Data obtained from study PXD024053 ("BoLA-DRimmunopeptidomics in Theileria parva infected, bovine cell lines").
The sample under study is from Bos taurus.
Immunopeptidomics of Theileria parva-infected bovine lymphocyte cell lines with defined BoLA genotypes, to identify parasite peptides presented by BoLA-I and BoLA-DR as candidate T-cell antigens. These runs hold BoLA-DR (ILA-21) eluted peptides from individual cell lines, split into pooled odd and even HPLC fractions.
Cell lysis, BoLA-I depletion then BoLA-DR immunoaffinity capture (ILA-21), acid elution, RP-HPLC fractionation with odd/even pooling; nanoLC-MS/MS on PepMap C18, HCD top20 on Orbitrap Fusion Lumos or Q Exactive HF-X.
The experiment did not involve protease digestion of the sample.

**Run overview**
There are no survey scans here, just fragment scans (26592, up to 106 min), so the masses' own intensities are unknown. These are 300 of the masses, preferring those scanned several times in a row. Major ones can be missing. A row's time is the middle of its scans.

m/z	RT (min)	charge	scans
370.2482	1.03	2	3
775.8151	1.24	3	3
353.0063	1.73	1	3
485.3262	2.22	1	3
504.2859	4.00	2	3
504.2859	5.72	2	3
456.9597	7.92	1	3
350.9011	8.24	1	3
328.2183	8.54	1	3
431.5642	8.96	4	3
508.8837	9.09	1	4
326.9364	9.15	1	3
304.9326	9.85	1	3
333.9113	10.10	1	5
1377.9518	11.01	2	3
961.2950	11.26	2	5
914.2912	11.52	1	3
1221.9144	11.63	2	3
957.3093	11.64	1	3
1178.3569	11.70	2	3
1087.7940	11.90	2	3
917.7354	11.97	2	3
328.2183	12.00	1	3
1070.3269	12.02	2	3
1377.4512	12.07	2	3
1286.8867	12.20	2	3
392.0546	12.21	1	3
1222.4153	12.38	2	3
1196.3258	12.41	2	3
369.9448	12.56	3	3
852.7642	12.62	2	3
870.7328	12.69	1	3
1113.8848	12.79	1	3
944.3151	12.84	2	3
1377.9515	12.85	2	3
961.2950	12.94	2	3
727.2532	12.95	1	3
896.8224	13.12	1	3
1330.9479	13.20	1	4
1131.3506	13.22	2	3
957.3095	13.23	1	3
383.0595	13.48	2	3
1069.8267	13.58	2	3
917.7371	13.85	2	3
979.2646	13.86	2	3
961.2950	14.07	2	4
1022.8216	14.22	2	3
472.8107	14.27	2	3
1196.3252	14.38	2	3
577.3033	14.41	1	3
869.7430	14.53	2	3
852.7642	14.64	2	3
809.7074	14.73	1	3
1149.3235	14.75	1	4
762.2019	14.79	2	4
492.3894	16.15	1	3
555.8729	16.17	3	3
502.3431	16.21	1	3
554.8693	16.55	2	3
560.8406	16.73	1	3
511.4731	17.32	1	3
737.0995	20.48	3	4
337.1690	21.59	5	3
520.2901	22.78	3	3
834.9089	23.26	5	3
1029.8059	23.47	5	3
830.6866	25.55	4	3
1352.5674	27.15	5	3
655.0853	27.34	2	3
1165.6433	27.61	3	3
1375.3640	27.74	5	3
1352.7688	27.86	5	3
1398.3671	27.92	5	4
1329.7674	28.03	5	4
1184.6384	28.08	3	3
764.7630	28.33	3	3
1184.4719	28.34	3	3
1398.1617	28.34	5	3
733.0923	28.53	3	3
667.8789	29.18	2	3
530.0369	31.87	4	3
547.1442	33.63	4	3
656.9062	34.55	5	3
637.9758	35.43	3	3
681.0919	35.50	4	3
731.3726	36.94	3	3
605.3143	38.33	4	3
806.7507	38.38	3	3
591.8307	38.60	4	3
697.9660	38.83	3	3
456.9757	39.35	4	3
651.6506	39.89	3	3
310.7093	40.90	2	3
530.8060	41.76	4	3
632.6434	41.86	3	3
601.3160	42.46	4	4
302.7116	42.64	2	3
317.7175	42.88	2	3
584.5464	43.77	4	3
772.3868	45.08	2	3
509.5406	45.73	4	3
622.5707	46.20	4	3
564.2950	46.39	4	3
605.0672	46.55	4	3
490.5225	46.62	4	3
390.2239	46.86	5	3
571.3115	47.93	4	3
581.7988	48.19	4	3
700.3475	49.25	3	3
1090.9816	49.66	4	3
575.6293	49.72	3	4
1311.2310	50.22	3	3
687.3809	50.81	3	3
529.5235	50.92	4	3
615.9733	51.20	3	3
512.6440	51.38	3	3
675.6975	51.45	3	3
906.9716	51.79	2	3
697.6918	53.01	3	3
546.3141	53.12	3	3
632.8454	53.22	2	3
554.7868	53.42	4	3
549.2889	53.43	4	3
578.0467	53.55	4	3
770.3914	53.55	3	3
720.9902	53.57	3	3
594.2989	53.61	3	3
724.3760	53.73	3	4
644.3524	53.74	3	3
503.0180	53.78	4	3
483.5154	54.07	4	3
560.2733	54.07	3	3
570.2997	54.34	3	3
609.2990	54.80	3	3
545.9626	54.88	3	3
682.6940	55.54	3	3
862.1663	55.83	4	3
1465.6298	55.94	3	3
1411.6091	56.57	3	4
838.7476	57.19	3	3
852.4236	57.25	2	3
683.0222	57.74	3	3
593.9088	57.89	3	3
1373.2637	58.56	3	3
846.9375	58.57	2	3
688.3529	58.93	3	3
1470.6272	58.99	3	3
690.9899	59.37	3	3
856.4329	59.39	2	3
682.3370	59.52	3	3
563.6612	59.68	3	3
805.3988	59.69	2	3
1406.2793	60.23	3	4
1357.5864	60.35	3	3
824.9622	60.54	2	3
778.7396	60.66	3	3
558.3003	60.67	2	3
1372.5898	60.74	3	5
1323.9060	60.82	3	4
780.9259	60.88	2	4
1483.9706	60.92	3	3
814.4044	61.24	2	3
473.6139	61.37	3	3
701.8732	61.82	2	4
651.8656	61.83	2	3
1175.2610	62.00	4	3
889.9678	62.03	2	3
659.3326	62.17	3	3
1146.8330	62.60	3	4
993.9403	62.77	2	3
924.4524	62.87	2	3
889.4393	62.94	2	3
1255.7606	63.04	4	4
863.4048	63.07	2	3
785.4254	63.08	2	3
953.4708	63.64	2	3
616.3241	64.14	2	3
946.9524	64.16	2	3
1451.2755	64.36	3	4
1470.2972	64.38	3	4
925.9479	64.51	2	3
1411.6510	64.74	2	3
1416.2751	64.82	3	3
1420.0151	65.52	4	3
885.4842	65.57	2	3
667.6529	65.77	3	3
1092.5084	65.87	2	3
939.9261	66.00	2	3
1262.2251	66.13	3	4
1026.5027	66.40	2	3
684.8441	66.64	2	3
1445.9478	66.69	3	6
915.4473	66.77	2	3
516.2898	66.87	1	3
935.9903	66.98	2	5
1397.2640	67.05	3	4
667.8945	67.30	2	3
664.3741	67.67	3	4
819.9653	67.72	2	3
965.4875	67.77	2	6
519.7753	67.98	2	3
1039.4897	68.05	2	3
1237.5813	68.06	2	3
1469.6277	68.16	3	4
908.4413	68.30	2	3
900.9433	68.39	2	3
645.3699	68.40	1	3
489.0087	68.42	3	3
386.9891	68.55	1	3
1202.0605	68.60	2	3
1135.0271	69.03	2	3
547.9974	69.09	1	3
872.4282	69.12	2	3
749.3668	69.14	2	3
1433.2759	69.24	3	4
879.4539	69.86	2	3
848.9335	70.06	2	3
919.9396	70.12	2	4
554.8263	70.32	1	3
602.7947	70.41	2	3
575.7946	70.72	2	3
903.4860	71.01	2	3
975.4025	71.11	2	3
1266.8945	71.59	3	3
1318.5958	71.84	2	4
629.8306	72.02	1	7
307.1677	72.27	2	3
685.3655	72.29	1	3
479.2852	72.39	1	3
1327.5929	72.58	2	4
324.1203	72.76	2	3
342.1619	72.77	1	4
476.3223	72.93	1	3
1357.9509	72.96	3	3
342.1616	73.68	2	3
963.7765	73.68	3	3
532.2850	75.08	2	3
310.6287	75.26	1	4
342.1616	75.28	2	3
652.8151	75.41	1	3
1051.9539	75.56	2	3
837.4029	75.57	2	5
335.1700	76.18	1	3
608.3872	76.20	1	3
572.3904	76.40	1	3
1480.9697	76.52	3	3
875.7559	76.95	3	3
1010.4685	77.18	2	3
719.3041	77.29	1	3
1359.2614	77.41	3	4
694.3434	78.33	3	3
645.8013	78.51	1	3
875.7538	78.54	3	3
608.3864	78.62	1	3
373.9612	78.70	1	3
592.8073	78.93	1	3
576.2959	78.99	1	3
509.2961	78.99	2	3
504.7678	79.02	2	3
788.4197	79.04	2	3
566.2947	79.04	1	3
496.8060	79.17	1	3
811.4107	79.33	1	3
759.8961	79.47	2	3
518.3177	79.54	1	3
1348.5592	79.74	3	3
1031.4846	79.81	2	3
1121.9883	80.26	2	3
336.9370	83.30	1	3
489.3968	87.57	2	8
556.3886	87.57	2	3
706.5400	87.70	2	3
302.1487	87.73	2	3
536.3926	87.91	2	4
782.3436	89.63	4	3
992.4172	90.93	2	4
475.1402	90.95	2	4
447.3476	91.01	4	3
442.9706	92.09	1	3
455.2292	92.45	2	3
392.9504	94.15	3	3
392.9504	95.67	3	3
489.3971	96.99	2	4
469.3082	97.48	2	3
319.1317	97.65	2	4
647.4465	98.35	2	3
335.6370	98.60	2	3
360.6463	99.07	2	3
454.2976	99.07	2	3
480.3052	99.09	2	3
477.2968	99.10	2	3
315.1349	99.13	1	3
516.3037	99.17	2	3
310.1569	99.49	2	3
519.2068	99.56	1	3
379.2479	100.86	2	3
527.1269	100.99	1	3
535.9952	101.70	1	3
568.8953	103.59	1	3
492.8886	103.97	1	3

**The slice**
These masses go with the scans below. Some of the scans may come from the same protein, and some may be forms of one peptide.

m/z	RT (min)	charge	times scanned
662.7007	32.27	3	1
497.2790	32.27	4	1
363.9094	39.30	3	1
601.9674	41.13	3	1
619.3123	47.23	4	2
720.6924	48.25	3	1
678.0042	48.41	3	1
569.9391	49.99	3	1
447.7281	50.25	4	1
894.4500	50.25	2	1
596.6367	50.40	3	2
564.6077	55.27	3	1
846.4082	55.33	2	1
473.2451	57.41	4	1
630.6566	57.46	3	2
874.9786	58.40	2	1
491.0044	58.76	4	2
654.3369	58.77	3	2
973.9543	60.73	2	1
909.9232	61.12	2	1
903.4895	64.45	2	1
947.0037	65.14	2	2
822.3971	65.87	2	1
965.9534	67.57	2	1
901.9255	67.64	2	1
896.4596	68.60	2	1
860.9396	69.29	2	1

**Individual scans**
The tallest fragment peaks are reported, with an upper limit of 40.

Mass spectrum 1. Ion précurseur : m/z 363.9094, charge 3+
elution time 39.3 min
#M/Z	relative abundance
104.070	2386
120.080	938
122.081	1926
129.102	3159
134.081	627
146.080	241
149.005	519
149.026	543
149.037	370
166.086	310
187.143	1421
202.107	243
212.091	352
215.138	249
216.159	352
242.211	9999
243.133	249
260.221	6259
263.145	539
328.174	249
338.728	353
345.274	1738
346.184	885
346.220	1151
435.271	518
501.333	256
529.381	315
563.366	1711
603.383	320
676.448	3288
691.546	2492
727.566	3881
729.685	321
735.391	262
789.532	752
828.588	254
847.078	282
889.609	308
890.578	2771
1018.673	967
Explained peaks:
y1 +F	166.086
y3 +RL	435.271
y4 +K	563.366
y5 +L	676.448
y5^2+	338.728
y6 +I	789.532
y7 +T	890.578
y8 +K	1018.673
y8-NH3^2+	501.333
Imm-F	120.080
Proposed sequence: AKTILKRLF - very high, 99%
Protein: MOB kinase activator 1B (MOB1B, A0AAA9SNY2)

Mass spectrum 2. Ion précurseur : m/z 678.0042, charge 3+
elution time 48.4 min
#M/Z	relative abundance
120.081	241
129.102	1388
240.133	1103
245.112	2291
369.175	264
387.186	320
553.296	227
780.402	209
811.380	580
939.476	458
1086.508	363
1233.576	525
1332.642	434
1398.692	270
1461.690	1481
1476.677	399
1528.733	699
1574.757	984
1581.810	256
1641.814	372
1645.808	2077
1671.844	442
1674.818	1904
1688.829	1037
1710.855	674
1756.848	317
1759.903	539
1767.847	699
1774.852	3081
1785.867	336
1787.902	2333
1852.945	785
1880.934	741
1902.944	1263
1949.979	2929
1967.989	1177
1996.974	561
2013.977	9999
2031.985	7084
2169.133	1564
Explained peaks:
y7	811.380
y8 +K	939.476
y9 +M[+15.9949]	1086.508
y10 +F	1233.576
y11 +V	1332.642
y12 +E	1461.690
y14 +AI	1645.808
y15 +E	1774.852
y16 +K	1902.944
b3 +EKE	387.186
b15	1785.867
y14-CH4SO	1581.810
y15-CH4SO	1710.855
y15-H2O	1756.848
b2-H2O	240.133
b3-H2O	369.175
b5-H2O	553.296
b15-H2O	1767.847
b16-H2O	1880.934
p	2031.985
Imm-F	120.081
Proposed sequence: EKEAIEVFM[+15.9949]KSSFKDID - very high, 99%
Protein: a variant or close relative of Kynurenine aminotransferase 3 (A0AAF6YGX9)

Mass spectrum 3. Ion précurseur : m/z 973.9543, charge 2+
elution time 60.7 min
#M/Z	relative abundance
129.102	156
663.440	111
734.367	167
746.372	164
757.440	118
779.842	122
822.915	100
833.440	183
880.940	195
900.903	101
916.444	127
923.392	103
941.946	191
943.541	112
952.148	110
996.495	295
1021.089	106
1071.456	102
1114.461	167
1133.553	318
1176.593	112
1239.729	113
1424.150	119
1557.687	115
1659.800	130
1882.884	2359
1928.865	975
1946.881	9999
Explained peaks:
y6	734.367
y7 +V	833.440
y8 +Y	996.495
y9 +H	1133.553
b9	1114.461
p-CH4SO^2+	941.946
p	1946.881
Proposed sequence: [-17.0265]-QQAM[+15.9949]DQLHYVTELTDR - high, 90%
Protein: Kynurenine aminotransferase 3 (A0AAF6YGX9)

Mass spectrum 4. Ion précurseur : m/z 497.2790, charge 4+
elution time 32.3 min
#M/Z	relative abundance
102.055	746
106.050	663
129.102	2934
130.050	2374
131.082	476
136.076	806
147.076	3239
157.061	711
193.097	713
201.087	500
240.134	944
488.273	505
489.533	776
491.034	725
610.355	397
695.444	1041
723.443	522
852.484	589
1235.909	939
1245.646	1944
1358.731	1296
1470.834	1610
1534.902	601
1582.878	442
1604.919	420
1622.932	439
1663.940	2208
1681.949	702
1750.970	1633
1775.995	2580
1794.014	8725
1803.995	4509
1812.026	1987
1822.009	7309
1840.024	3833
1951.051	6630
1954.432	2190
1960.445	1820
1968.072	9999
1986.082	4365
Explained peaks:
y1 +Q	147.076
y11	1245.646
y12 +I	1358.731
b14	1681.949
b16 +SA	1840.024
y1-NH3	130.050
y2-NH3	201.087
y14-NH3	1582.878
b2-H2O	240.134
b5-H2O	610.355
b6-H2O	723.443
b7-H2O	852.484
b13-H2O	1534.902
b14-H2O	1663.940
b15-H2O	1750.970
b16-H2O	1822.009
a1	102.055
a16	1812.026
p	1986.082
Proposed sequence: EKEKLIEVERVKAESAQ - high, 90%
Protein: a variant or close relative of Kynurenine aminotransferase 3 (A0AAF6YGX9)

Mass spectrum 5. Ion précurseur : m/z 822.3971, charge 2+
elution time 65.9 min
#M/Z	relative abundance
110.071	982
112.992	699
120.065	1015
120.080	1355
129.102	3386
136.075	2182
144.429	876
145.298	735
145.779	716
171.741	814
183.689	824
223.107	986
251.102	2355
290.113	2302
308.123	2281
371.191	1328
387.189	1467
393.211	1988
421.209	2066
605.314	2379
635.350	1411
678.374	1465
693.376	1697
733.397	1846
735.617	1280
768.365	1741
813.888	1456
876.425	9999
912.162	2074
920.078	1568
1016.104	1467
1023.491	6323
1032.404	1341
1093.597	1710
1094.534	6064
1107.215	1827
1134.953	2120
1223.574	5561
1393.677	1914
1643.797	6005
Explained peaks:
y1 +T	120.065
y5	605.314
y8 +GDV	876.425
y9 +F	1023.491
y10 +A	1094.534
y11 +E	1223.574
y13 +GL	1393.677
b2 +YS	251.102
b3 +G	308.123
b4 +L	421.209
b3-H2O	290.113
a2	223.107
a4	393.211
int(GLEA)	371.191
int(SGLE)	387.189
Imm-F	120.080
Imm-Y	136.075
Proposed sequence: YSGLEAFGDVKLEDT - very high, 99%
Protein: Hydroxymethylglutaryl-CoA synthase (HMGCS1, F6RJG0)

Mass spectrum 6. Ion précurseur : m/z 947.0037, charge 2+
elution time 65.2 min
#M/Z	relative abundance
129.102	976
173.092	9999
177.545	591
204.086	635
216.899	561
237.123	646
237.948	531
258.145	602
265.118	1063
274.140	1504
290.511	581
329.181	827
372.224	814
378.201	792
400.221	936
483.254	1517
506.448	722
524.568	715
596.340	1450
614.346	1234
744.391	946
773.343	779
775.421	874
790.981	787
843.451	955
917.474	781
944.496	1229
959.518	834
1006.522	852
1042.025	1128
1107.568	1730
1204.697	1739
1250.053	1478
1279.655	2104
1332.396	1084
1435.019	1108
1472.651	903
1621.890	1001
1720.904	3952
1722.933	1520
Explained peaks:
y2 +PG	173.092
y3 +T	274.140
y12	1279.655
b3 +SGL	258.145
b4 +A	329.181
b5 +A	400.221
b7 +TL	614.346
b12	1204.697
b17	1720.904
b6-H2O	483.254
b7-H2O	596.340
b10-H2O	959.518
a5	372.224
int(TLY)	378.201
Proposed sequence: SGLAATLYSLKVTQDATPG - high, 90%
Protein: Hydroxymethylglutaryl-CoA synthase (HMGCS1, F6RJG0)

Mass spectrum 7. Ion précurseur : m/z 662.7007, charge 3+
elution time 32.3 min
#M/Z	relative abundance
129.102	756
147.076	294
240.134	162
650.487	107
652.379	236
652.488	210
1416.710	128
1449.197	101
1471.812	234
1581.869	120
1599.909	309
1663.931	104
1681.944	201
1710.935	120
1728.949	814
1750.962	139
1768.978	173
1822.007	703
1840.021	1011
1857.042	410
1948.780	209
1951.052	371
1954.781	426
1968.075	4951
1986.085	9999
The same neutral mass as scan 4, in a different charge state and at about the same time. Recurring here: that scan's b14, b16 and y1.
Explained peaks:
y1 +Q	147.076
y13	1471.812
y14 +K	1599.909
y15 +E	1728.949
y16 +K	1857.042
b14	1681.944
b15 +S	1768.978
b16 +A	1840.021
y15-H2O	1710.935
b2-H2O	240.134
b14-H2O	1663.931
b15-H2O	1750.962
b16-H2O	1822.007
p	1986.085
Proposed sequence: EKEKLIEVERVKAESAQ - high, 90%
Protein: a variant or close relative of Kynurenine aminotransferase 3 (A0AAF6YGX9)

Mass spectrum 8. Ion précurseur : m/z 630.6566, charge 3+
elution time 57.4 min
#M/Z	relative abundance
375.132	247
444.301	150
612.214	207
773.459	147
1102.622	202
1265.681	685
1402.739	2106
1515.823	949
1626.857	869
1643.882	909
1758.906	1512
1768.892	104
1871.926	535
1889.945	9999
Explained peaks:
y3 +RIR	444.301
y6 +LTD	773.459
y9 +VTE	1102.622
y10 +Y	1265.681
y11 +H	1402.739
y12 +L	1515.823
y13 +Q	1643.882
y14 +D	1758.906
b3 +MDQ	375.132
y13-NH3	1626.857
p	1889.945
Proposed sequence: MDQLHYVTELTDRIR - very high, 99%
Protein: Kynurenine aminotransferase 3 (A0AAF6YGX9)

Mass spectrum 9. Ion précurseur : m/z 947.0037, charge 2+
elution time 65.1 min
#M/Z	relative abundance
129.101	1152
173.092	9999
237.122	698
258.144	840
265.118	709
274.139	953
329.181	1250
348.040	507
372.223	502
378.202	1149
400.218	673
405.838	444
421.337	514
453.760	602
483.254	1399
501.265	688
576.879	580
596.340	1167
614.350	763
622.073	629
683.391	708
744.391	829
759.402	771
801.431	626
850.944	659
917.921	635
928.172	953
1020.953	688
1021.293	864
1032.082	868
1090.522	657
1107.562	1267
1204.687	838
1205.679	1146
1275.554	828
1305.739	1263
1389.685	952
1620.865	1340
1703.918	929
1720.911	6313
Same precursor as scan 6 and at about the same time. The peaks in common include that scan's b3, b4, b5, b7, b12, b17, y2 and y3.
Explained peaks:
y2 +PG	173.092
y3 +T	274.139
b3 +SGL	258.144
b4 +A	329.181
b5 +A	400.218
b6 +T	501.265
b7 +L	614.350
b12	1204.687
b13 +T	1305.739
b17	1720.911
b6-H2O	483.254
b7-H2O	596.340
b8-H2O	759.402
b16-H2O^2+	801.431
a5	372.223
int(TLY)	378.202
Proposed sequence: SGLAATLYSLKVTQDATPG - very high, 99%
Protein: Hydroxymethylglutaryl-CoA synthase (HMGCS1, F6RJG0)

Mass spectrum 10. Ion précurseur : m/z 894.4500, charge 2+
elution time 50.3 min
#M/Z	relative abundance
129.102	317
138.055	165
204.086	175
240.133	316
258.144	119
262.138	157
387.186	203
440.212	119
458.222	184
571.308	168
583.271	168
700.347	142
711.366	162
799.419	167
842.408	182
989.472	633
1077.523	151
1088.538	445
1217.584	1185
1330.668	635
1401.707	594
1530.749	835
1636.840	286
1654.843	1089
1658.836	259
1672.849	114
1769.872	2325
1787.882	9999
Against scan 2, the neutral mass is about 244.11 Da lighter. Recurring here: scan 2's b3. Shifted by that mass: scan 2's y9 to 842.408 (y7 here), y10 to 989.472 (y8 here), y11 to 1088.538 (y9 here), y12 to 1217.584 (y10 here), y14 to 1401.707 (y12 here).
Explained peaks:
y2 +KD	262.138
y5 +SSF	583.271
y6 +K	711.366
y7 +M	842.408
y8 +F	989.472
y9 +V	1088.538
y10 +E	1217.584
y11 +I	1330.668
y12 +A	1401.707
y13 +E	1530.749
y14 +K	1658.836
b2 +EK	258.144
b3 +E	387.186
b4 +A	458.222
b5 +I	571.308
b6 +E	700.347
b7 +V	799.419
b9 +FM	1077.523
b14	1654.843
b2-H2O	240.133
b4-H2O	440.212
b14-H2O	1636.840
p	1787.882
Proposed sequence: EKEAIEVFMKSSFKD - very high, 99%
Protein: a variant or close relative of Kynurenine aminotransferase 3 (A0AAF6YGX9)

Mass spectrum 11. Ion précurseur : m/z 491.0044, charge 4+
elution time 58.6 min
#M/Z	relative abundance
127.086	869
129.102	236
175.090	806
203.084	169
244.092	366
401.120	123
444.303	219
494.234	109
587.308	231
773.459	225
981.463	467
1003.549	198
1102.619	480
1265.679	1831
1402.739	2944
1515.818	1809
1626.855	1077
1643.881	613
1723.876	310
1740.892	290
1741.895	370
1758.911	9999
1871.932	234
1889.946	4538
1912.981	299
Relative to scan 8, this peptide measures about 71.04 Da heavier. Recurring here: scan 8's y3, y6, y9, y10, y11, y12, y13 and y14.
Explained peaks:
y3 +RIR	444.303
y6 +LTD	773.459
y8 +TE	1003.549
y9 +V	1102.619
y10 +Y	1265.679
y11 +H	1402.739
y12 +L	1515.818
y13 +Q	1643.881
y14 +D	1758.911
y15 +M	1889.946
b2 +AM	203.084
y13-NH3	1626.855
y14-H2O	1740.892
y14-NH3	1741.895
y15-H2O	1871.932
a2	175.090
int(DQ)	244.092
int(DQLH)	494.234
Proposed sequence: AMDQLHYVTELTDRIR - very high, 99%
Protein: Kynurenine aminotransferase 3 (A0AAF6YGX9)

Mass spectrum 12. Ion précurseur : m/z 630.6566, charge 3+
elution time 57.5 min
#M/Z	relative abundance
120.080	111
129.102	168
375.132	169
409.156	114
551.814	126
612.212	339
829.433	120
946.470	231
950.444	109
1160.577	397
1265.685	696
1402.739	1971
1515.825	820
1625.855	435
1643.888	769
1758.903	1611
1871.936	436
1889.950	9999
The same precursor as scan 8 and at about the same time. Recurring here: that scan's b3, y10, y11, y12, y13 and y14.
Explained peaks:
y9^2+	551.814
y10 +Y	1265.685
y11 +H	1402.739
y12 +L	1515.825
y13 +Q	1643.888
y14 +D	1758.903
b3 +MDQ	375.132
y13-H2O	1625.855
p	1889.950
Proposed sequence: MDQLHYVTELTDRIR - high, 90%
Protein: Kynurenine aminotransferase 3 (A0AAF6YGX9)

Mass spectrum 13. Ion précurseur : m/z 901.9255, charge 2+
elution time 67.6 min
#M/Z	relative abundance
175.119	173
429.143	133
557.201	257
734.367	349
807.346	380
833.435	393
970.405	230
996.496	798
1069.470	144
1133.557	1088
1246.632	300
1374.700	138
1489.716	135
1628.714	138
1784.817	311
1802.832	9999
Relative to scan 3, this peptide measures about 144.06 Da lighter. Shared peaks include scan 3's y6, y7, y8 and y9. Moved by the same mass: that scan's b9 to 970.405 (b8 here).
Explained peaks:
y1 +R	175.119
y6	734.367
y7 +V	833.435
y8 +Y	996.496
y9 +H	1133.557
y10 +L	1246.632
y11 +Q	1374.700
y12 +D	1489.716
b4	429.143
b5 +Q	557.201
b7 +LH	807.346
b8 +Y	970.405
b9 +V	1069.470
b14	1628.714
p	1802.832
Proposed sequence: [-17.0265]-QAMDQLHYVTELTDR - very high, 99%
Protein: Kynurenine aminotransferase 3 (A0AAF6YGX9)

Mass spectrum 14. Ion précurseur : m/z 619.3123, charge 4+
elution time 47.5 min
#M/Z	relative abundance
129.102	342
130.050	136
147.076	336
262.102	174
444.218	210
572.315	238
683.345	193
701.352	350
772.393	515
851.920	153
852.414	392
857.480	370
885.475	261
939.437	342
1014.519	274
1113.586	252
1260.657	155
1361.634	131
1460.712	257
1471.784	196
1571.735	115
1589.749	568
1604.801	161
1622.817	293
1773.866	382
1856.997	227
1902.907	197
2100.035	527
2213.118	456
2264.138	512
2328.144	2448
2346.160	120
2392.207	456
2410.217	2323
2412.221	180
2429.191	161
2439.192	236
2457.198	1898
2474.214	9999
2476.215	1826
Explained peaks:
y1 +Q	147.076
y2 +D	262.102
y7	852.414
y8 +S	939.437
y11 +FM[+15.9949]K	1361.634
y12 +V	1460.712
y13 +E	1589.749
y14^2+ +I	851.920
y15 +A	1773.866
y16 +E	1902.907
b4	444.218
b5 +K	572.315
b6 +E	701.352
b7 +A	772.393
b8 +I	885.475
b9 +E	1014.519
b10 +V	1113.586
b11 +F	1260.657
b14 +M[+15.9949]KS	1622.817
b18	2100.035
b19 +I	2213.118
b20 +D	2328.144
y1-NH3	130.050
y13-H2O	1571.735
b6-H2O	683.345
b13-CH4SO	1471.784
b14-H2O	1604.801
b20-CH4SO	2264.138
a8	857.480
p	2474.214
Proposed sequence: RASEKEAIEVFM[+15.9949]KSSFKDIDQ - very high, 99%
Protein: a variant or close relative of Kynurenine aminotransferase 3 (A0AAF6YGX9)

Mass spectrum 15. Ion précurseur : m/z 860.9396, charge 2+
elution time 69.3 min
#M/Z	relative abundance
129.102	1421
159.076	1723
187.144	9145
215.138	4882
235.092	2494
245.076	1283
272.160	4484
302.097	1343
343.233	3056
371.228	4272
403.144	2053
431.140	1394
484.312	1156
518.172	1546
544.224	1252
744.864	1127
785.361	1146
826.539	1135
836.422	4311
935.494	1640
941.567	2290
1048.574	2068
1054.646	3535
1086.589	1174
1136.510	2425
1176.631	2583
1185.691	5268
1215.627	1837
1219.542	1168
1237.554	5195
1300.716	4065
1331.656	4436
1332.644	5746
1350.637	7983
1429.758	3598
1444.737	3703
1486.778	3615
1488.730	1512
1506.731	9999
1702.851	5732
Explained peaks:
y2 +TD	235.092
y10	1136.510
y11 +T	1237.554
y12 +I	1350.637
y14 +GV	1506.731
b2 +TI	215.138
b3 +G	272.160
b4 +V	371.228
b5 +I	484.312
b8 +TKL	826.539
b9 +D	941.567
b10 +L	1054.646
b11 +M	1185.691
b12 +D	1300.716
b13 +E	1429.758
b14 +G	1486.778
y4-H2O	403.144
y5-H2O	518.172
y11-H2O	1219.542
y14-H2O	1488.730
y14-H2O^2+	744.864
a2	187.144
a4	343.233
int(GT)	159.076
int(DE)	245.076
Proposed sequence: TIGVITKLDLMDEGTD - very high, 99%
Protein: Dynamin-2 (DNM2, A6H7I5) (or a close relative)
Probably co-isolated: DADELQLVRYQIEAG, charge 2, m/z 860.43; its peaks: b3 302.097, b4 431.140, b5 544.224, b7 785.361, y7 836.422, y8 935.494, y9 1048.574, y10 1176.631, b11 1331.656, b12 1444.737

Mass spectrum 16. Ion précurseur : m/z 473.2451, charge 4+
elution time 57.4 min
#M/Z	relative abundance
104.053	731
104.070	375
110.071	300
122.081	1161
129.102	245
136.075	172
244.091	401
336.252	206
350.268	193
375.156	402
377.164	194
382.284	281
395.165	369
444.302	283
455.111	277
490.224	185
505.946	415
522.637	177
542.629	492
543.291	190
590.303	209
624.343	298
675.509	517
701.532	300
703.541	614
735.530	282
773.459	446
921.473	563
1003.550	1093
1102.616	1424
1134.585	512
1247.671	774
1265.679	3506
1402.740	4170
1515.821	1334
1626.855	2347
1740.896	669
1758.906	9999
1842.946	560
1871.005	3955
The same neutral mass as scan 8, in a different charge state and at about the same time. The peaks in common include scan 8's y3, y6, y9, y10, y11, y12 and y14.
Explained peaks:
y3 +RIR	444.302
y6 +LTD	773.459
y8 +TE	1003.550
y9 +V	1102.616
y10 +Y	1265.679
y11 +H	1402.740
y12 +L	1515.821
y12^3+	505.946
y14 +DQ	1758.906
y10-H2O	1247.671
y10-H2O^2+	624.343
y13-NH3	1626.855
y14-H2O	1740.896
int(DQ)	244.091
Imm-M	104.053
Imm-H	110.071
Imm-Y	136.075
Proposed sequence: MDQLHYVTELTDRIR - very high, 99%
Protein: Kynurenine aminotransferase 3 (A0AAF6YGX9)

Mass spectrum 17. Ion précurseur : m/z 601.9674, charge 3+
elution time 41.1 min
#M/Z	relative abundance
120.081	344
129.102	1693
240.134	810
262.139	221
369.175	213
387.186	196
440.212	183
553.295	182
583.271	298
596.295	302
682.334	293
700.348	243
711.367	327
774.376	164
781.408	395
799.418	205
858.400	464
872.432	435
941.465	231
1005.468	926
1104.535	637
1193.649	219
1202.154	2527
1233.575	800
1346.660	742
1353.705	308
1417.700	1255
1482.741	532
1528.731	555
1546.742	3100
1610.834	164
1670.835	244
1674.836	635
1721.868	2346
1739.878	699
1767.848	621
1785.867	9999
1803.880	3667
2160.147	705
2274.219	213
Compared with scan 10, this peptide measures about 15.99 Da heavier. Recurring here: scan 10's b3, b6, b7, y2, y5 and y6. Moved by the same mass: scan 10's b14 to 1670.835, y7 to 858.400, y8 to 1005.468, y9 to 1104.535, y10 to 1233.575.
Explained peaks:
y2 +KD	262.139
y5 +SSF	583.271
y6 +K	711.367
y7 +M[+15.9949]	858.400
y8 +F	1005.468
y9 +V	1104.535
y10 +E	1233.575
y11 +I	1346.660
y12 +A	1417.700
y13 +E	1546.742
y14 +K	1674.836
b3 +EKE	387.186
b6 +AIE	700.348
b7 +V	799.418
b14	1670.835
y8-CH4SO	941.465
y12-CH4SO	1353.705
y13-CH4SO	1482.741
y13-H2O	1528.731
y14-CH4SO	1610.834
b2-H2O	240.134
b3-H2O	369.175
b4-H2O	440.212
b5-H2O	553.295
b6-H2O	682.334
b7-H2O	781.408
p	1803.880
Imm-F	120.081
Proposed sequence: EKEAIEVFM[+15.9949]KSSFKD - very high, 99%
Protein: a variant or close relative of Kynurenine aminotransferase 3 (A0AAF6YGX9)

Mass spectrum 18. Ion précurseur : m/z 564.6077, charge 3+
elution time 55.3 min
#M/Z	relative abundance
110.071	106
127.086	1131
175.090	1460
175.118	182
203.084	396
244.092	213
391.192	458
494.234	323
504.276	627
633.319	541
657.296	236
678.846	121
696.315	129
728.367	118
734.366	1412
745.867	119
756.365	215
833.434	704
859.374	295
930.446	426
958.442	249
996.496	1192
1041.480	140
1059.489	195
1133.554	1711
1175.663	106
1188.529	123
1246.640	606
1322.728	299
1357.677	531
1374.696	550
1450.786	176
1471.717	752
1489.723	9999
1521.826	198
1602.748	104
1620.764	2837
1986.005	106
Relative to scan 11, the neutral mass is about 269.19 Da lighter. Shared peaks include that scan's b2. Moved by the same mass: scan 11's y3 to 175.118 (y1 here), y6 to 504.276 (y4 here), y8 to 734.366 (y6 here), y9 to 833.434 (y7 here), y10 to 996.496 (y8 here).
Explained peaks:
y1 +R	175.118
y3 +TD	391.192
y4 +L	504.276
y5 +E	633.319
y6 +T	734.366
y7 +V	833.434
y8 +Y	996.496
y9 +H	1133.554
y10 +L	1246.640
y11 +Q	1374.696
y12 +D	1489.723
y13 +M	1620.764
b2 +AM	203.084
b6	696.315
b7 +Y	859.374
b8 +V	958.442
b9 +T	1059.489
b10 +E	1188.529
y11-NH3	1357.677
y11-H2O^2+	678.846
y12-H2O	1471.717
y13-H2O	1602.748
b9-H2O	1041.480
a2	175.090
a8	930.446
int(DQ)	244.092
int(DQLH)	494.234
Imm-H	110.071
Proposed sequence: AMDQLHYVTELTDR - very high, 99%
Protein: Kynurenine aminotransferase 3 (A0AAF6YGX9)
Probably co-isolated: GNAQFFRVSLNNLRG, charge 3, m/z 564.97; its peaks: y10 1175.663, y11 1322.728, y12 1450.786, y13 1521.826

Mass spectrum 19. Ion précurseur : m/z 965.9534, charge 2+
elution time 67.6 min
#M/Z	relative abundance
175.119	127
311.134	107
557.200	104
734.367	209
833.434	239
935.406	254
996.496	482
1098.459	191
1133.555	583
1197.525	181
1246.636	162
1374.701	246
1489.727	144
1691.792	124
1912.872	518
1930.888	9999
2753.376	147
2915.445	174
Against scan 3, the neutral mass is about 16.00 Da lighter. The peaks in common include scan 3's y6, y7, y8 and y9. Shifted by that mass: scan 3's b9 to 1098.459.
Explained peaks:
y1 +R	175.119
y6	734.367
y7 +V	833.434
y8 +Y	996.496
y9 +H	1133.555
y10 +L	1246.636
y11 +Q	1374.701
y12 +D	1489.727
y14 +AM	1691.792
b3 +[-17.0265]-QQA	311.134
b5 +MD	557.200
b8 +QLH	935.406
b9 +Y	1098.459
b10 +V	1197.525
p	1930.888
Proposed sequence: [-17.0265]-QQAMDQLHYVTELTDR - very high, 99%
Protein: Kynurenine aminotransferase 3 (A0AAF6YGX9)

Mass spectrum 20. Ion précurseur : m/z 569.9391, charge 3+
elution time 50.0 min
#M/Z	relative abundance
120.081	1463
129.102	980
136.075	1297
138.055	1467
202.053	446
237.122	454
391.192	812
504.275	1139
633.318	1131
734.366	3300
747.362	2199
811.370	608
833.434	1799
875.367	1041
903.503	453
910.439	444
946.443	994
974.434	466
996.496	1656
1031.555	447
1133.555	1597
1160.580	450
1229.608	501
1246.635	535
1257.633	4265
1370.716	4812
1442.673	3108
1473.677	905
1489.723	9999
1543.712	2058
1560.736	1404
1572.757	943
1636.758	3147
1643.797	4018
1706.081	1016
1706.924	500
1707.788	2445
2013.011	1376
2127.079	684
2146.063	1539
Against scan 18, this peptide measures about 15.99 Da heavier. Recurring here: that scan's y4, y5, y6, y7, y8, y9, y10 and y12. Shifted by that mass: that scan's b7 to 875.367, b8 to 974.434, y13 to 1636.758.
Explained peaks:
y3 +TDR	391.192
y4 +L	504.275
y5 +E	633.318
y6 +T	734.366
y7 +V	833.434
y8 +Y	996.496
y9 +H	1133.555
y10 +L	1246.635
y12 +DQ	1489.723
y13 +M[+15.9949]	1636.758
b7	875.367
b8 +V	974.434
y10-NH3	1229.608
y13-CH4SO	1572.757
b7-CH4SO	811.370
b8-CH4SO	910.439
a8	946.443
p	1707.788
Imm-Y	136.075
Proposed sequence: AM[+15.9949]DQLHYVTELTDR - very high, 99%
Protein: Kynurenine aminotransferase 3 (A0AAF6YGX9)

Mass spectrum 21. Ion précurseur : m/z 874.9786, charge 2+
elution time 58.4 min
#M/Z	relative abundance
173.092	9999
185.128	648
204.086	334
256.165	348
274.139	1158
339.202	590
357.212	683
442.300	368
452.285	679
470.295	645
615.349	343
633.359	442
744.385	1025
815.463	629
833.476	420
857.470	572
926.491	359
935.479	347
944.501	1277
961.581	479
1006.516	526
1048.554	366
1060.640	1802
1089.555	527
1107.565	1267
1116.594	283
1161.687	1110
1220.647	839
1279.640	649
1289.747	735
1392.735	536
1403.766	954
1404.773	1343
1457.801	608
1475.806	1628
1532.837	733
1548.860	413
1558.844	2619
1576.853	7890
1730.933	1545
Compared with scan 6, this peptide measures about 144.05 Da lighter. Shared peaks include scan 6's y2, y3 and y12. Moved by the same mass: scan 6's b4 to 185.128 (b2 here), b5 to 256.165 (b3 here), b7 to 470.295 (b5 here), b12 to 1060.640 (b10 here), b17 to 1576.853 (b15 here).
Explained peaks:
y2 +PG	173.092
y3 +T	274.139
y11	1116.594
y12 +Y	1279.640
y13 +L	1392.735
b2 +LA	185.128
b3 +A	256.165
b4 +T	357.212
b5 +L	470.295
b6 +Y	633.359
b8 +SL	833.476
b10 +KV	1060.640
b11 +T	1161.687
b12 +Q	1289.747
b13 +D	1404.773
b14 +A	1475.806
b15 +T	1576.853
b4-H2O	339.202
b5-H2O	452.285
b6-H2O	615.349
b8-H2O	815.463
b14-H2O	1457.801
b15-H2O	1558.844
a5	442.300
a15	1548.860
Proposed sequence: LAATLYSLKVTQDATPG - very high, 99%
Protein: Hydroxymethylglutaryl-CoA synthase (HMGCS1, F6RJG0)

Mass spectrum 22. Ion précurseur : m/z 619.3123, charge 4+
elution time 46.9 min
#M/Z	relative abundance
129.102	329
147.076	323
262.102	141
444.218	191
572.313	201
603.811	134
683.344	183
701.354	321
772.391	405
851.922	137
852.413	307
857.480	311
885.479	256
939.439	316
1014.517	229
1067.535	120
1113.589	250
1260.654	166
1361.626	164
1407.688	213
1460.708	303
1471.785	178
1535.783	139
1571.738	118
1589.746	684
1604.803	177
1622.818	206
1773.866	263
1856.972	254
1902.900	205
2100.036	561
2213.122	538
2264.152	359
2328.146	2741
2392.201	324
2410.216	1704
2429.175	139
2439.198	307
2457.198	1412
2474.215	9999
The same precursor as scan 14. The peaks in common include scan 14's y7, y8, y11, y12, y13, y14^2+, y15 and y16.
Explained peaks:
y1 +Q	147.076
y2 +D	262.102
y7	852.413
y8 +S	939.439
y9 +K	1067.535
y11 +FM[+15.9949]	1361.626
y12 +V	1460.708
y13 +E	1589.746
y14^2+ +I	851.922
y15 +A	1773.866
y16 +E	1902.900
b4	444.218
b5 +K	572.313
b6 +E	701.354
b7 +A	772.391
b8 +I	885.479
b9 +E	1014.517
b10 +V	1113.589
b11 +F	1260.654
b12 +M[+15.9949]	1407.688
b13 +K	1535.783
b14 +S	1622.818
b18	2100.036
b19 +I	2213.122
b20 +D	2328.146
y13-H2O	1571.738
b6-H2O	683.344
b13-CH4SO	1471.785
b14-H2O	1604.803
b20-CH4SO	2264.152
a8	857.480
p	2474.215
Proposed sequence: RASEKEAIEVFM[+15.9949]KSSFKDIDQ - very high, 99%
Protein: a variant or close relative of Kynurenine aminotransferase 3 (A0AAF6YGX9)

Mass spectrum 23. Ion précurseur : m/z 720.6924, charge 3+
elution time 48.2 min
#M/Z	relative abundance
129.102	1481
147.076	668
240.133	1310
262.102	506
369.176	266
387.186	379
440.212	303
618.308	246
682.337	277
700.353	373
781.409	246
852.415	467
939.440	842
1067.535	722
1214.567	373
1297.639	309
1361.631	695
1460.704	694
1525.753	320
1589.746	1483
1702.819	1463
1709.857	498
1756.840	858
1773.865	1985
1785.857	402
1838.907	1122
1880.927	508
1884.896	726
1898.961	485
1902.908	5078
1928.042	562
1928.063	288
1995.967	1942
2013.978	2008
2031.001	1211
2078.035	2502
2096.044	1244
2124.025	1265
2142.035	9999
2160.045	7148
Relative to scan 2, the neutral mass is about 128.06 Da heavier. Shared peaks include that scan's b3 and b15. Shifted by that mass: that scan's y7 to 939.440 (y8 here), y8 to 1067.535 (y9 here), y9 to 1214.567 (y10 here), y10 to 1361.631 (y11 here), y11 to 1460.704 (y12 here).
Explained peaks:
y1 +Q	147.076
y2 +D	262.102
y5 +KDI	618.308
y7 +SF	852.415
y8 +S	939.440
y9 +K	1067.535
y10 +M[+15.9949]	1214.567
y11 +F	1361.631
y12 +V	1460.704
y13 +E	1589.746
y14 +I	1702.819
y15 +A	1773.865
y16 +E	1902.908
y17 +K	2031.001
b3 +EKE	387.186
b6 +AIE	700.353
b15	1785.857
b16 +I	1898.961
b17 +D	2013.978
y11-CH4SO	1297.639
y13-CH4SO	1525.753
y15-NH3	1756.840
y16-CH4SO	1838.907
y16-H2O	1884.896
b2-H2O	240.133
b3-H2O	369.176
b4-H2O	440.212
b6-H2O	682.337
b7-H2O	781.409
b16-H2O	1880.927
b17-H2O	1995.967
p	2160.045
Proposed sequence: EKEAIEVFM[+15.9949]KSSFKDIDQ - very high, 99%
Protein: a variant or close relative of Kynurenine aminotransferase 3 (A0AAF6YGX9)

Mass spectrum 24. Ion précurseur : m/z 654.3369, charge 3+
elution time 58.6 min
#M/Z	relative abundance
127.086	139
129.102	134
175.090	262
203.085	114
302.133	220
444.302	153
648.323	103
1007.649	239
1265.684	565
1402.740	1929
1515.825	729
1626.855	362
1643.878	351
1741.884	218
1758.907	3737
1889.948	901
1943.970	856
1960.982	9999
Same neutral mass as scan 11, at another charge and at about the same time. The peaks in common include that scan's b2, y3, y10, y11, y12, y13, y14 and y15.
Explained peaks:
y3 +RIR	444.302
y10	1265.684
y11 +H	1402.740
y12 +L	1515.825
y13 +Q	1643.878
y14 +D	1758.907
y15 +M	1889.948
b2 +AM	203.085
y13-NH3	1626.855
y14-NH3	1741.884
a2	175.090
p-H2O^3+	648.323
p	1960.982
Proposed sequence: AMDQLHYVTELTDRIR - high, 90%
Protein: Kynurenine aminotransferase 3 (A0AAF6YGX9)

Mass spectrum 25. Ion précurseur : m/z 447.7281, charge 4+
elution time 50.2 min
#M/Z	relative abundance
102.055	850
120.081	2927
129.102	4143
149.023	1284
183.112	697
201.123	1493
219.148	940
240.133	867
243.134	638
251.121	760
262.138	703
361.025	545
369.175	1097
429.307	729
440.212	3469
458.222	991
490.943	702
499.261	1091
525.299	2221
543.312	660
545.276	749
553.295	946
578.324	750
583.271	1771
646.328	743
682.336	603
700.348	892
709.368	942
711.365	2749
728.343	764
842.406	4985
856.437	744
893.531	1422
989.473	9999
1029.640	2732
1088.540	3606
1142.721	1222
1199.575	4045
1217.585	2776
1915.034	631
The same neutral mass as scan 10, in a different charge state and at about the same time. Recurring here: scan 10's b6, y2, y5, y6, y7, y8, y9 and y10.
Explained peaks:
y2 +KD	262.138
y5 +SSF	583.271
y6 +K	711.365
y7 +M	842.406
y8 +F	989.473
y9 +V	1088.540
y10 +E	1217.585
b4	458.222
b6 +IE	700.348
y10-H2O	1199.575
b2-H2O	240.133
b3-H2O	369.175
b4-H2O	440.212
b5-H2O	553.295
b6-H2O	682.336
a1	102.055
int(IE)	243.134
Imm-F	120.081
Proposed sequence: EKEAIEVFMKSSFKD - very high, 99%
Protein: a variant or close relative of Kynurenine aminotransferase 3 (A0AAF6YGX9)

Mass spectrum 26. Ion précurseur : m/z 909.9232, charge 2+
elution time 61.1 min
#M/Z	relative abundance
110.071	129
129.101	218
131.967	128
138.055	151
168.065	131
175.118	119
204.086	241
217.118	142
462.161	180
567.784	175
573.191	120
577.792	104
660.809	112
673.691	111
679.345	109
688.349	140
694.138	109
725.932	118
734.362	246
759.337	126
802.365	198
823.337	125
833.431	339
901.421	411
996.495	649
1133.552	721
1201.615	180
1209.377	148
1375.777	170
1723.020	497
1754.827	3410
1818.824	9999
Relative to scan 13, the neutral mass is about 16.00 Da heavier. Recurring here: that scan's y1, y6, y7, y8 and y9. Moved by the same mass: that scan's b5 to 573.191, b7 to 823.337.
Explained peaks:
y1 +R	175.118
y6	734.362
y7 +V	833.431
y8 +Y	996.495
y9 +H	1133.552
b5	573.191
b7 +LH	823.337
y11-NH3^2+	679.345
b7-CH4SO	759.337
p	1818.824
Imm-H	110.071
Proposed sequence: [-17.0265]-QAM[+15.9949]DQLHYVTELTDR - high, 90%
Protein: Kynurenine aminotransferase 3 (A0AAF6YGX9)

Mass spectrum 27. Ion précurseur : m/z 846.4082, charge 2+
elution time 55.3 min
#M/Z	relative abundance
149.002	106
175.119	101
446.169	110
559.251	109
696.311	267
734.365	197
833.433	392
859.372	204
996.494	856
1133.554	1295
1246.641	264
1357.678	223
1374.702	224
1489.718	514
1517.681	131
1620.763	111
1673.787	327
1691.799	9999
Same neutral mass as scan 18, at another charge and at about the same time. Shared peaks include that scan's y6, y7, y8, y9, y10, y11, y12 and y13.
Explained peaks:
y1 +R	175.119
y6	734.365
y7 +V	833.433
y8 +Y	996.494
y9 +H	1133.554
y10 +L	1246.641
y11 +Q	1374.702
y12 +D	1489.718
y13 +M	1620.763
b4	446.169
b5 +L	559.251
b6 +H	696.311
b7 +Y	859.372
b13	1517.681
y11-NH3	1357.678
p	1691.799
Proposed sequence: AMDQLHYVTELTDR - very high, 99%
Protein: Kynurenine aminotransferase 3 (A0AAF6YGX9)

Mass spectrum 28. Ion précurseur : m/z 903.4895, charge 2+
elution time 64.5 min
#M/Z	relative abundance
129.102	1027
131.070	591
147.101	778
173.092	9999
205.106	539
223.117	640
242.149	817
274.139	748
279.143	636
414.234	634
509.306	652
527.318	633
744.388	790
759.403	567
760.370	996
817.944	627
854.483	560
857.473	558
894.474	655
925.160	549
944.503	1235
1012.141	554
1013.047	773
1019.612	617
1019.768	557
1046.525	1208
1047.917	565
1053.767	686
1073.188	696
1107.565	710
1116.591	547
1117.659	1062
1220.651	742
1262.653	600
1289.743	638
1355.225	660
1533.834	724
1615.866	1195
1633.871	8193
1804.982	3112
Against scan 21, the neutral mass is about 57.02 Da heavier. The peaks in common include scan 21's y2, y3 and y11. Shifted by that mass: scan 21's b2 to 242.149 (b3 here), b4 to 414.234 (b5 here), b5 to 527.318 (b6 here), b10 to 1117.659 (b11 here), b15 to 1633.871 (b16 here).
Explained peaks:
y2 +PG	173.092
y3 +T	274.139
y11	1116.591
b3 +GLA	242.149
b5 +AT	414.234
b6 +L	527.318
b11	1117.659
b16	1633.871
b6-H2O	509.306
b8-H2O	759.403
b16-H2O	1615.866
p-H2O^2+	894.474
Proposed sequence: GLAATLYSLKVTQDATPG - high, 90%
Protein: Hydroxymethylglutaryl-CoA synthase (HMGCS1, F6RJG0)

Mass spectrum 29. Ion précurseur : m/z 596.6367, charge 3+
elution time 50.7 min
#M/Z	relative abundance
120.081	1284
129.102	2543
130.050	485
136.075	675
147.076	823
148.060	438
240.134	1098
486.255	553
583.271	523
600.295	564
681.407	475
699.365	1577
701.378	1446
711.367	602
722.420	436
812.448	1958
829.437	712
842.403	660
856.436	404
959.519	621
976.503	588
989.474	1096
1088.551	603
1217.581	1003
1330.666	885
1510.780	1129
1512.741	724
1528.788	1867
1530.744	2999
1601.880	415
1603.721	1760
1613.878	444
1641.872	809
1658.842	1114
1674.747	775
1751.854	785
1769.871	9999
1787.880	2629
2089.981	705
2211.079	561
Same neutral mass as scan 10, at another charge and at about the same time. The peaks in common include that scan's y6, y7, y8, y9, y10, y11, y13 and y14.
Explained peaks:
y5	583.271
y6 +K	711.367
y7 +M	842.403
y8 +F	989.474
y9 +V	1088.551
y10 +E	1217.581
y11 +I	1330.666
y13 +EA	1530.744
y14 +K	1658.842
y10-H2O^2+	600.295
y13-H2O	1512.741
b2-H2O	240.134
p	1787.880
Imm-F	120.081
Proposed sequence: EKEAIEVFMKSSFKD - very high, 99%
Protein: a variant or close relative of Kynurenine aminotransferase 3 (A0AAF6YGX9)

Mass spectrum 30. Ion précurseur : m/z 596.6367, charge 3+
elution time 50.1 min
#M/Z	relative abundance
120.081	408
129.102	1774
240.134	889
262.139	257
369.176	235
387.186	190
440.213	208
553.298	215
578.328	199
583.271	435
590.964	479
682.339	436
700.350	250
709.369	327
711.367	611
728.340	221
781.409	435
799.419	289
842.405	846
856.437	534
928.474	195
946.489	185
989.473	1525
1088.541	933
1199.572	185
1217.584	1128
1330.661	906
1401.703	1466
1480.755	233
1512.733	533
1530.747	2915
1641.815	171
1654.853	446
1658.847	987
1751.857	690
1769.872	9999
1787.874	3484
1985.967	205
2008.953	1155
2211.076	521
Same precursor as scan 29. The peaks in common include scan 29's y6, y7, y8, y9, y10, y11, y13 and y14.
Explained peaks:
y2 +KD	262.139
y5 +SSF	583.271
y6 +K	711.367
y7 +M	842.405
y8 +F	989.473
y9 +V	1088.541
y10 +E	1217.584
y11 +I	1330.661
y12 +A	1401.703
y13 +E	1530.747
y14 +K	1658.847
b3 +EKE	387.186
b6 +AIE	700.350
b7 +V	799.419
b8 +F	946.489
b14	1654.853
y10-H2O	1199.572
y13-H2O	1512.733
y14-NH3	1641.815
b2-H2O	240.134
b3-H2O	369.176
b4-H2O	440.213
b5-H2O	553.298
b6-H2O	682.339
b7-H2O	781.409
b8-H2O	928.474
p	1787.874
Imm-F	120.081
Proposed sequence: EKEAIEVFMKSSFKD - very high, 99%
Protein: a variant or close relative of Kynurenine aminotransferase 3 (A0AAF6YGX9)

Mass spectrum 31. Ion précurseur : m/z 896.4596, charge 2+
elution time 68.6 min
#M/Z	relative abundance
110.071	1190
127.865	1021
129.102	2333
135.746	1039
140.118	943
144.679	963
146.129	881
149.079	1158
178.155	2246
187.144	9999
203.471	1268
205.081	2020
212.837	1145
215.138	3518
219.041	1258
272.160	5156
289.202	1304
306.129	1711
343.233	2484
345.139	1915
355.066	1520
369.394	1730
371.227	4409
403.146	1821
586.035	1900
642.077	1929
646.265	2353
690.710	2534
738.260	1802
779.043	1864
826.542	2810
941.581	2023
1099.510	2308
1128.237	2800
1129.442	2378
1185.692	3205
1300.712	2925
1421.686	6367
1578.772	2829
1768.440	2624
Against scan 15, this peptide measures about 71.04 Da heavier. Shared peaks include scan 15's b2, b3, b4, b8, b11 and b12. Moved by the same mass: that scan's y2 to 306.129 (y3 here), y12 to 1421.686 (y13 here).
Explained peaks:
y2 +DA	205.081
y3 +T	306.129
y7	738.260
y13	1421.686
b2 +TI	215.138
b3 +G	272.160
b4 +V	371.227
b8	826.542
b11 +DLM	1185.692
b12 +D	1300.712
y4-H2O	345.139
a2	187.144
a4	343.233
int(DEGT)	403.146
Proposed sequence: TIGVITKLDLMDEGTDA - very high, 99%
Protein: Dynamin-2 (DNM2, A6H7I5) (or a close relative)

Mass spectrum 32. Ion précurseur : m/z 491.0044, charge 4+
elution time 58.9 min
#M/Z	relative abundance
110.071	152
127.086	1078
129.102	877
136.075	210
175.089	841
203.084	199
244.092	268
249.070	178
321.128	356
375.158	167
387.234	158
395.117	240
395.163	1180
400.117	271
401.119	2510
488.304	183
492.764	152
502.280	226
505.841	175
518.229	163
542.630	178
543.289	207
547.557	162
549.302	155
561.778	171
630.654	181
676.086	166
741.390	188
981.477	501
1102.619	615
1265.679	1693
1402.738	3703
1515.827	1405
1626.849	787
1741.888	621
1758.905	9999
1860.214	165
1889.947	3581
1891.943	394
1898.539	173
The same precursor as scan 11 and at about the same time. Recurring here: scan 11's b2, y9, y10, y11, y12, y14 and y15.
Explained peaks:
y6^2+	387.234
y8^2+ +TE	502.280
y9 +V	1102.619
y10 +Y	1265.679
y11 +H	1402.738
y12 +L	1515.827
y14 +DQ	1758.905
y15 +M	1889.947
y15^3+	630.654
b2 +AM	203.084
y13-NH3	1626.849
y14-NH3	1741.888
a2	175.089
int(DQ)	244.092
Imm-H	110.071
Imm-Y	136.075
Proposed sequence: AMDQLHYVTELTDRIR - very high, 99%
Protein: Kynurenine aminotransferase 3 (A0AAF6YGX9)

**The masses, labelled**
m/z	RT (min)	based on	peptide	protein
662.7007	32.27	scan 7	EKEKLIEVERVKAESAQ	a variant or close relative of Kynurenine aminotransferase 3 (A0AAF6YGX9)
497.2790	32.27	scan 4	EKEKLIEVERVKAESAQ	a variant or close relative of Kynurenine aminotransferase 3 (A0AAF6YGX9)
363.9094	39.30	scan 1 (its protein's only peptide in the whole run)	AKTILKRLF	MOB1B (rests on one peptide)
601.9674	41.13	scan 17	EKEAIEVFM[+15.9949]KSSFKD	a variant or close relative of Kynurenine aminotransferase 3 (A0AAF6YGX9)
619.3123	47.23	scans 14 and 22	RASEKEAIEVFM[+15.9949]KSSFKDIDQ	a variant or close relative of Kynurenine aminotransferase 3 (A0AAF6YGX9)
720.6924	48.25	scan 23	EKEAIEVFM[+15.9949]KSSFKDIDQ	a variant or close relative of Kynurenine aminotransferase 3 (A0AAF6YGX9)
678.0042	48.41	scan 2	EKEAIEVFM[+15.9949]KSSFKDID	a variant or close relative of Kynurenine aminotransferase 3 (A0AAF6YGX9)
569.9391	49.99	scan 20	AM[+15.9949]DQLHYVTELTDR	Kynurenine aminotransferase 3 (A0AAF6YGX9)
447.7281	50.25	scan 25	EKEAIEVFMKSSFKD	a variant or close relative of Kynurenine aminotransferase 3 (A0AAF6YGX9)
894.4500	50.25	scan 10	EKEAIEVFMKSSFKD	a variant or close relative of Kynurenine aminotransferase 3 (A0AAF6YGX9)
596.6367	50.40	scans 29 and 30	EKEAIEVFMKSSFKD	a variant or close relative of Kynurenine aminotransferase 3 (A0AAF6YGX9)
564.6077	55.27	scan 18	AMDQLHYVTELTDR	Kynurenine aminotransferase 3 (A0AAF6YGX9)
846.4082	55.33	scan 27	AMDQLHYVTELTDR	Kynurenine aminotransferase 3 (A0AAF6YGX9)
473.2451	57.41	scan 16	MDQLHYVTELTDRIR	Kynurenine aminotransferase 3 (A0AAF6YGX9)
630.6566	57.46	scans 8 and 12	MDQLHYVTELTDRIR	Kynurenine aminotransferase 3 (A0AAF6YGX9)
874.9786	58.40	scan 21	LAATLYSLKVTQDATPG	HMGCS1
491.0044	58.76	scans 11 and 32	AMDQLHYVTELTDRIR	Kynurenine aminotransferase 3 (A0AAF6YGX9)
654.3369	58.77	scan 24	AMDQLHYVTELTDRIR	Kynurenine aminotransferase 3 (A0AAF6YGX9)
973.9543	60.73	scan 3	[-17.0265]-QQAM[+15.9949]DQLHYVTELTDR	Kynurenine aminotransferase 3 (A0AAF6YGX9)
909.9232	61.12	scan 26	[-17.0265]-QAM[+15.9949]DQLHYVTELTDR	Kynurenine aminotransferase 3 (A0AAF6YGX9)
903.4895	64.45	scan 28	GLAATLYSLKVTQDATPG	HMGCS1
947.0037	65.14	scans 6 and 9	SGLAATLYSLKVTQDATPG	HMGCS1
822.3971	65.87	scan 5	YSGLEAFGDVKLEDT	HMGCS1
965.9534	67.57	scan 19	[-17.0265]-QQAMDQLHYVTELTDR	Kynurenine aminotransferase 3 (A0AAF6YGX9)
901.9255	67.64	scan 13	[-17.0265]-QAMDQLHYVTELTDR	Kynurenine aminotransferase 3 (A0AAF6YGX9)
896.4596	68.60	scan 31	TIGVITKLDLMDEGTDA	DNM2 (or a close relative)
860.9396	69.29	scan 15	TIGVITKLDLMDEGTD	DNM2 (or a close relative)

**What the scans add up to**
- Scans 2, 3, 4, 7, 8, 10, 11, 12, 13, 14, 16, 17, 18, 19, 20, 22, 23, 24, 25, 26, 27, 29, 30 and 32: 10 peptides of Kynurenine aminotransferase 3 (A0AAF6YGX9) or of its close relatives.
- Scans 5, 6, 9, 21 and 28: 4 peptides of Hydroxymethylglutaryl-CoA synthase (HMGCS1, F6RJG0). These scans cover residues 346-360 and 428-446 of its 571 residues.
- Scans 15 and 31: 2 peptides of Dynamin-2 (DNM2, A6H7I5). These scans cover residues 200-216 of its 866 residues. Each could also come from a close relative.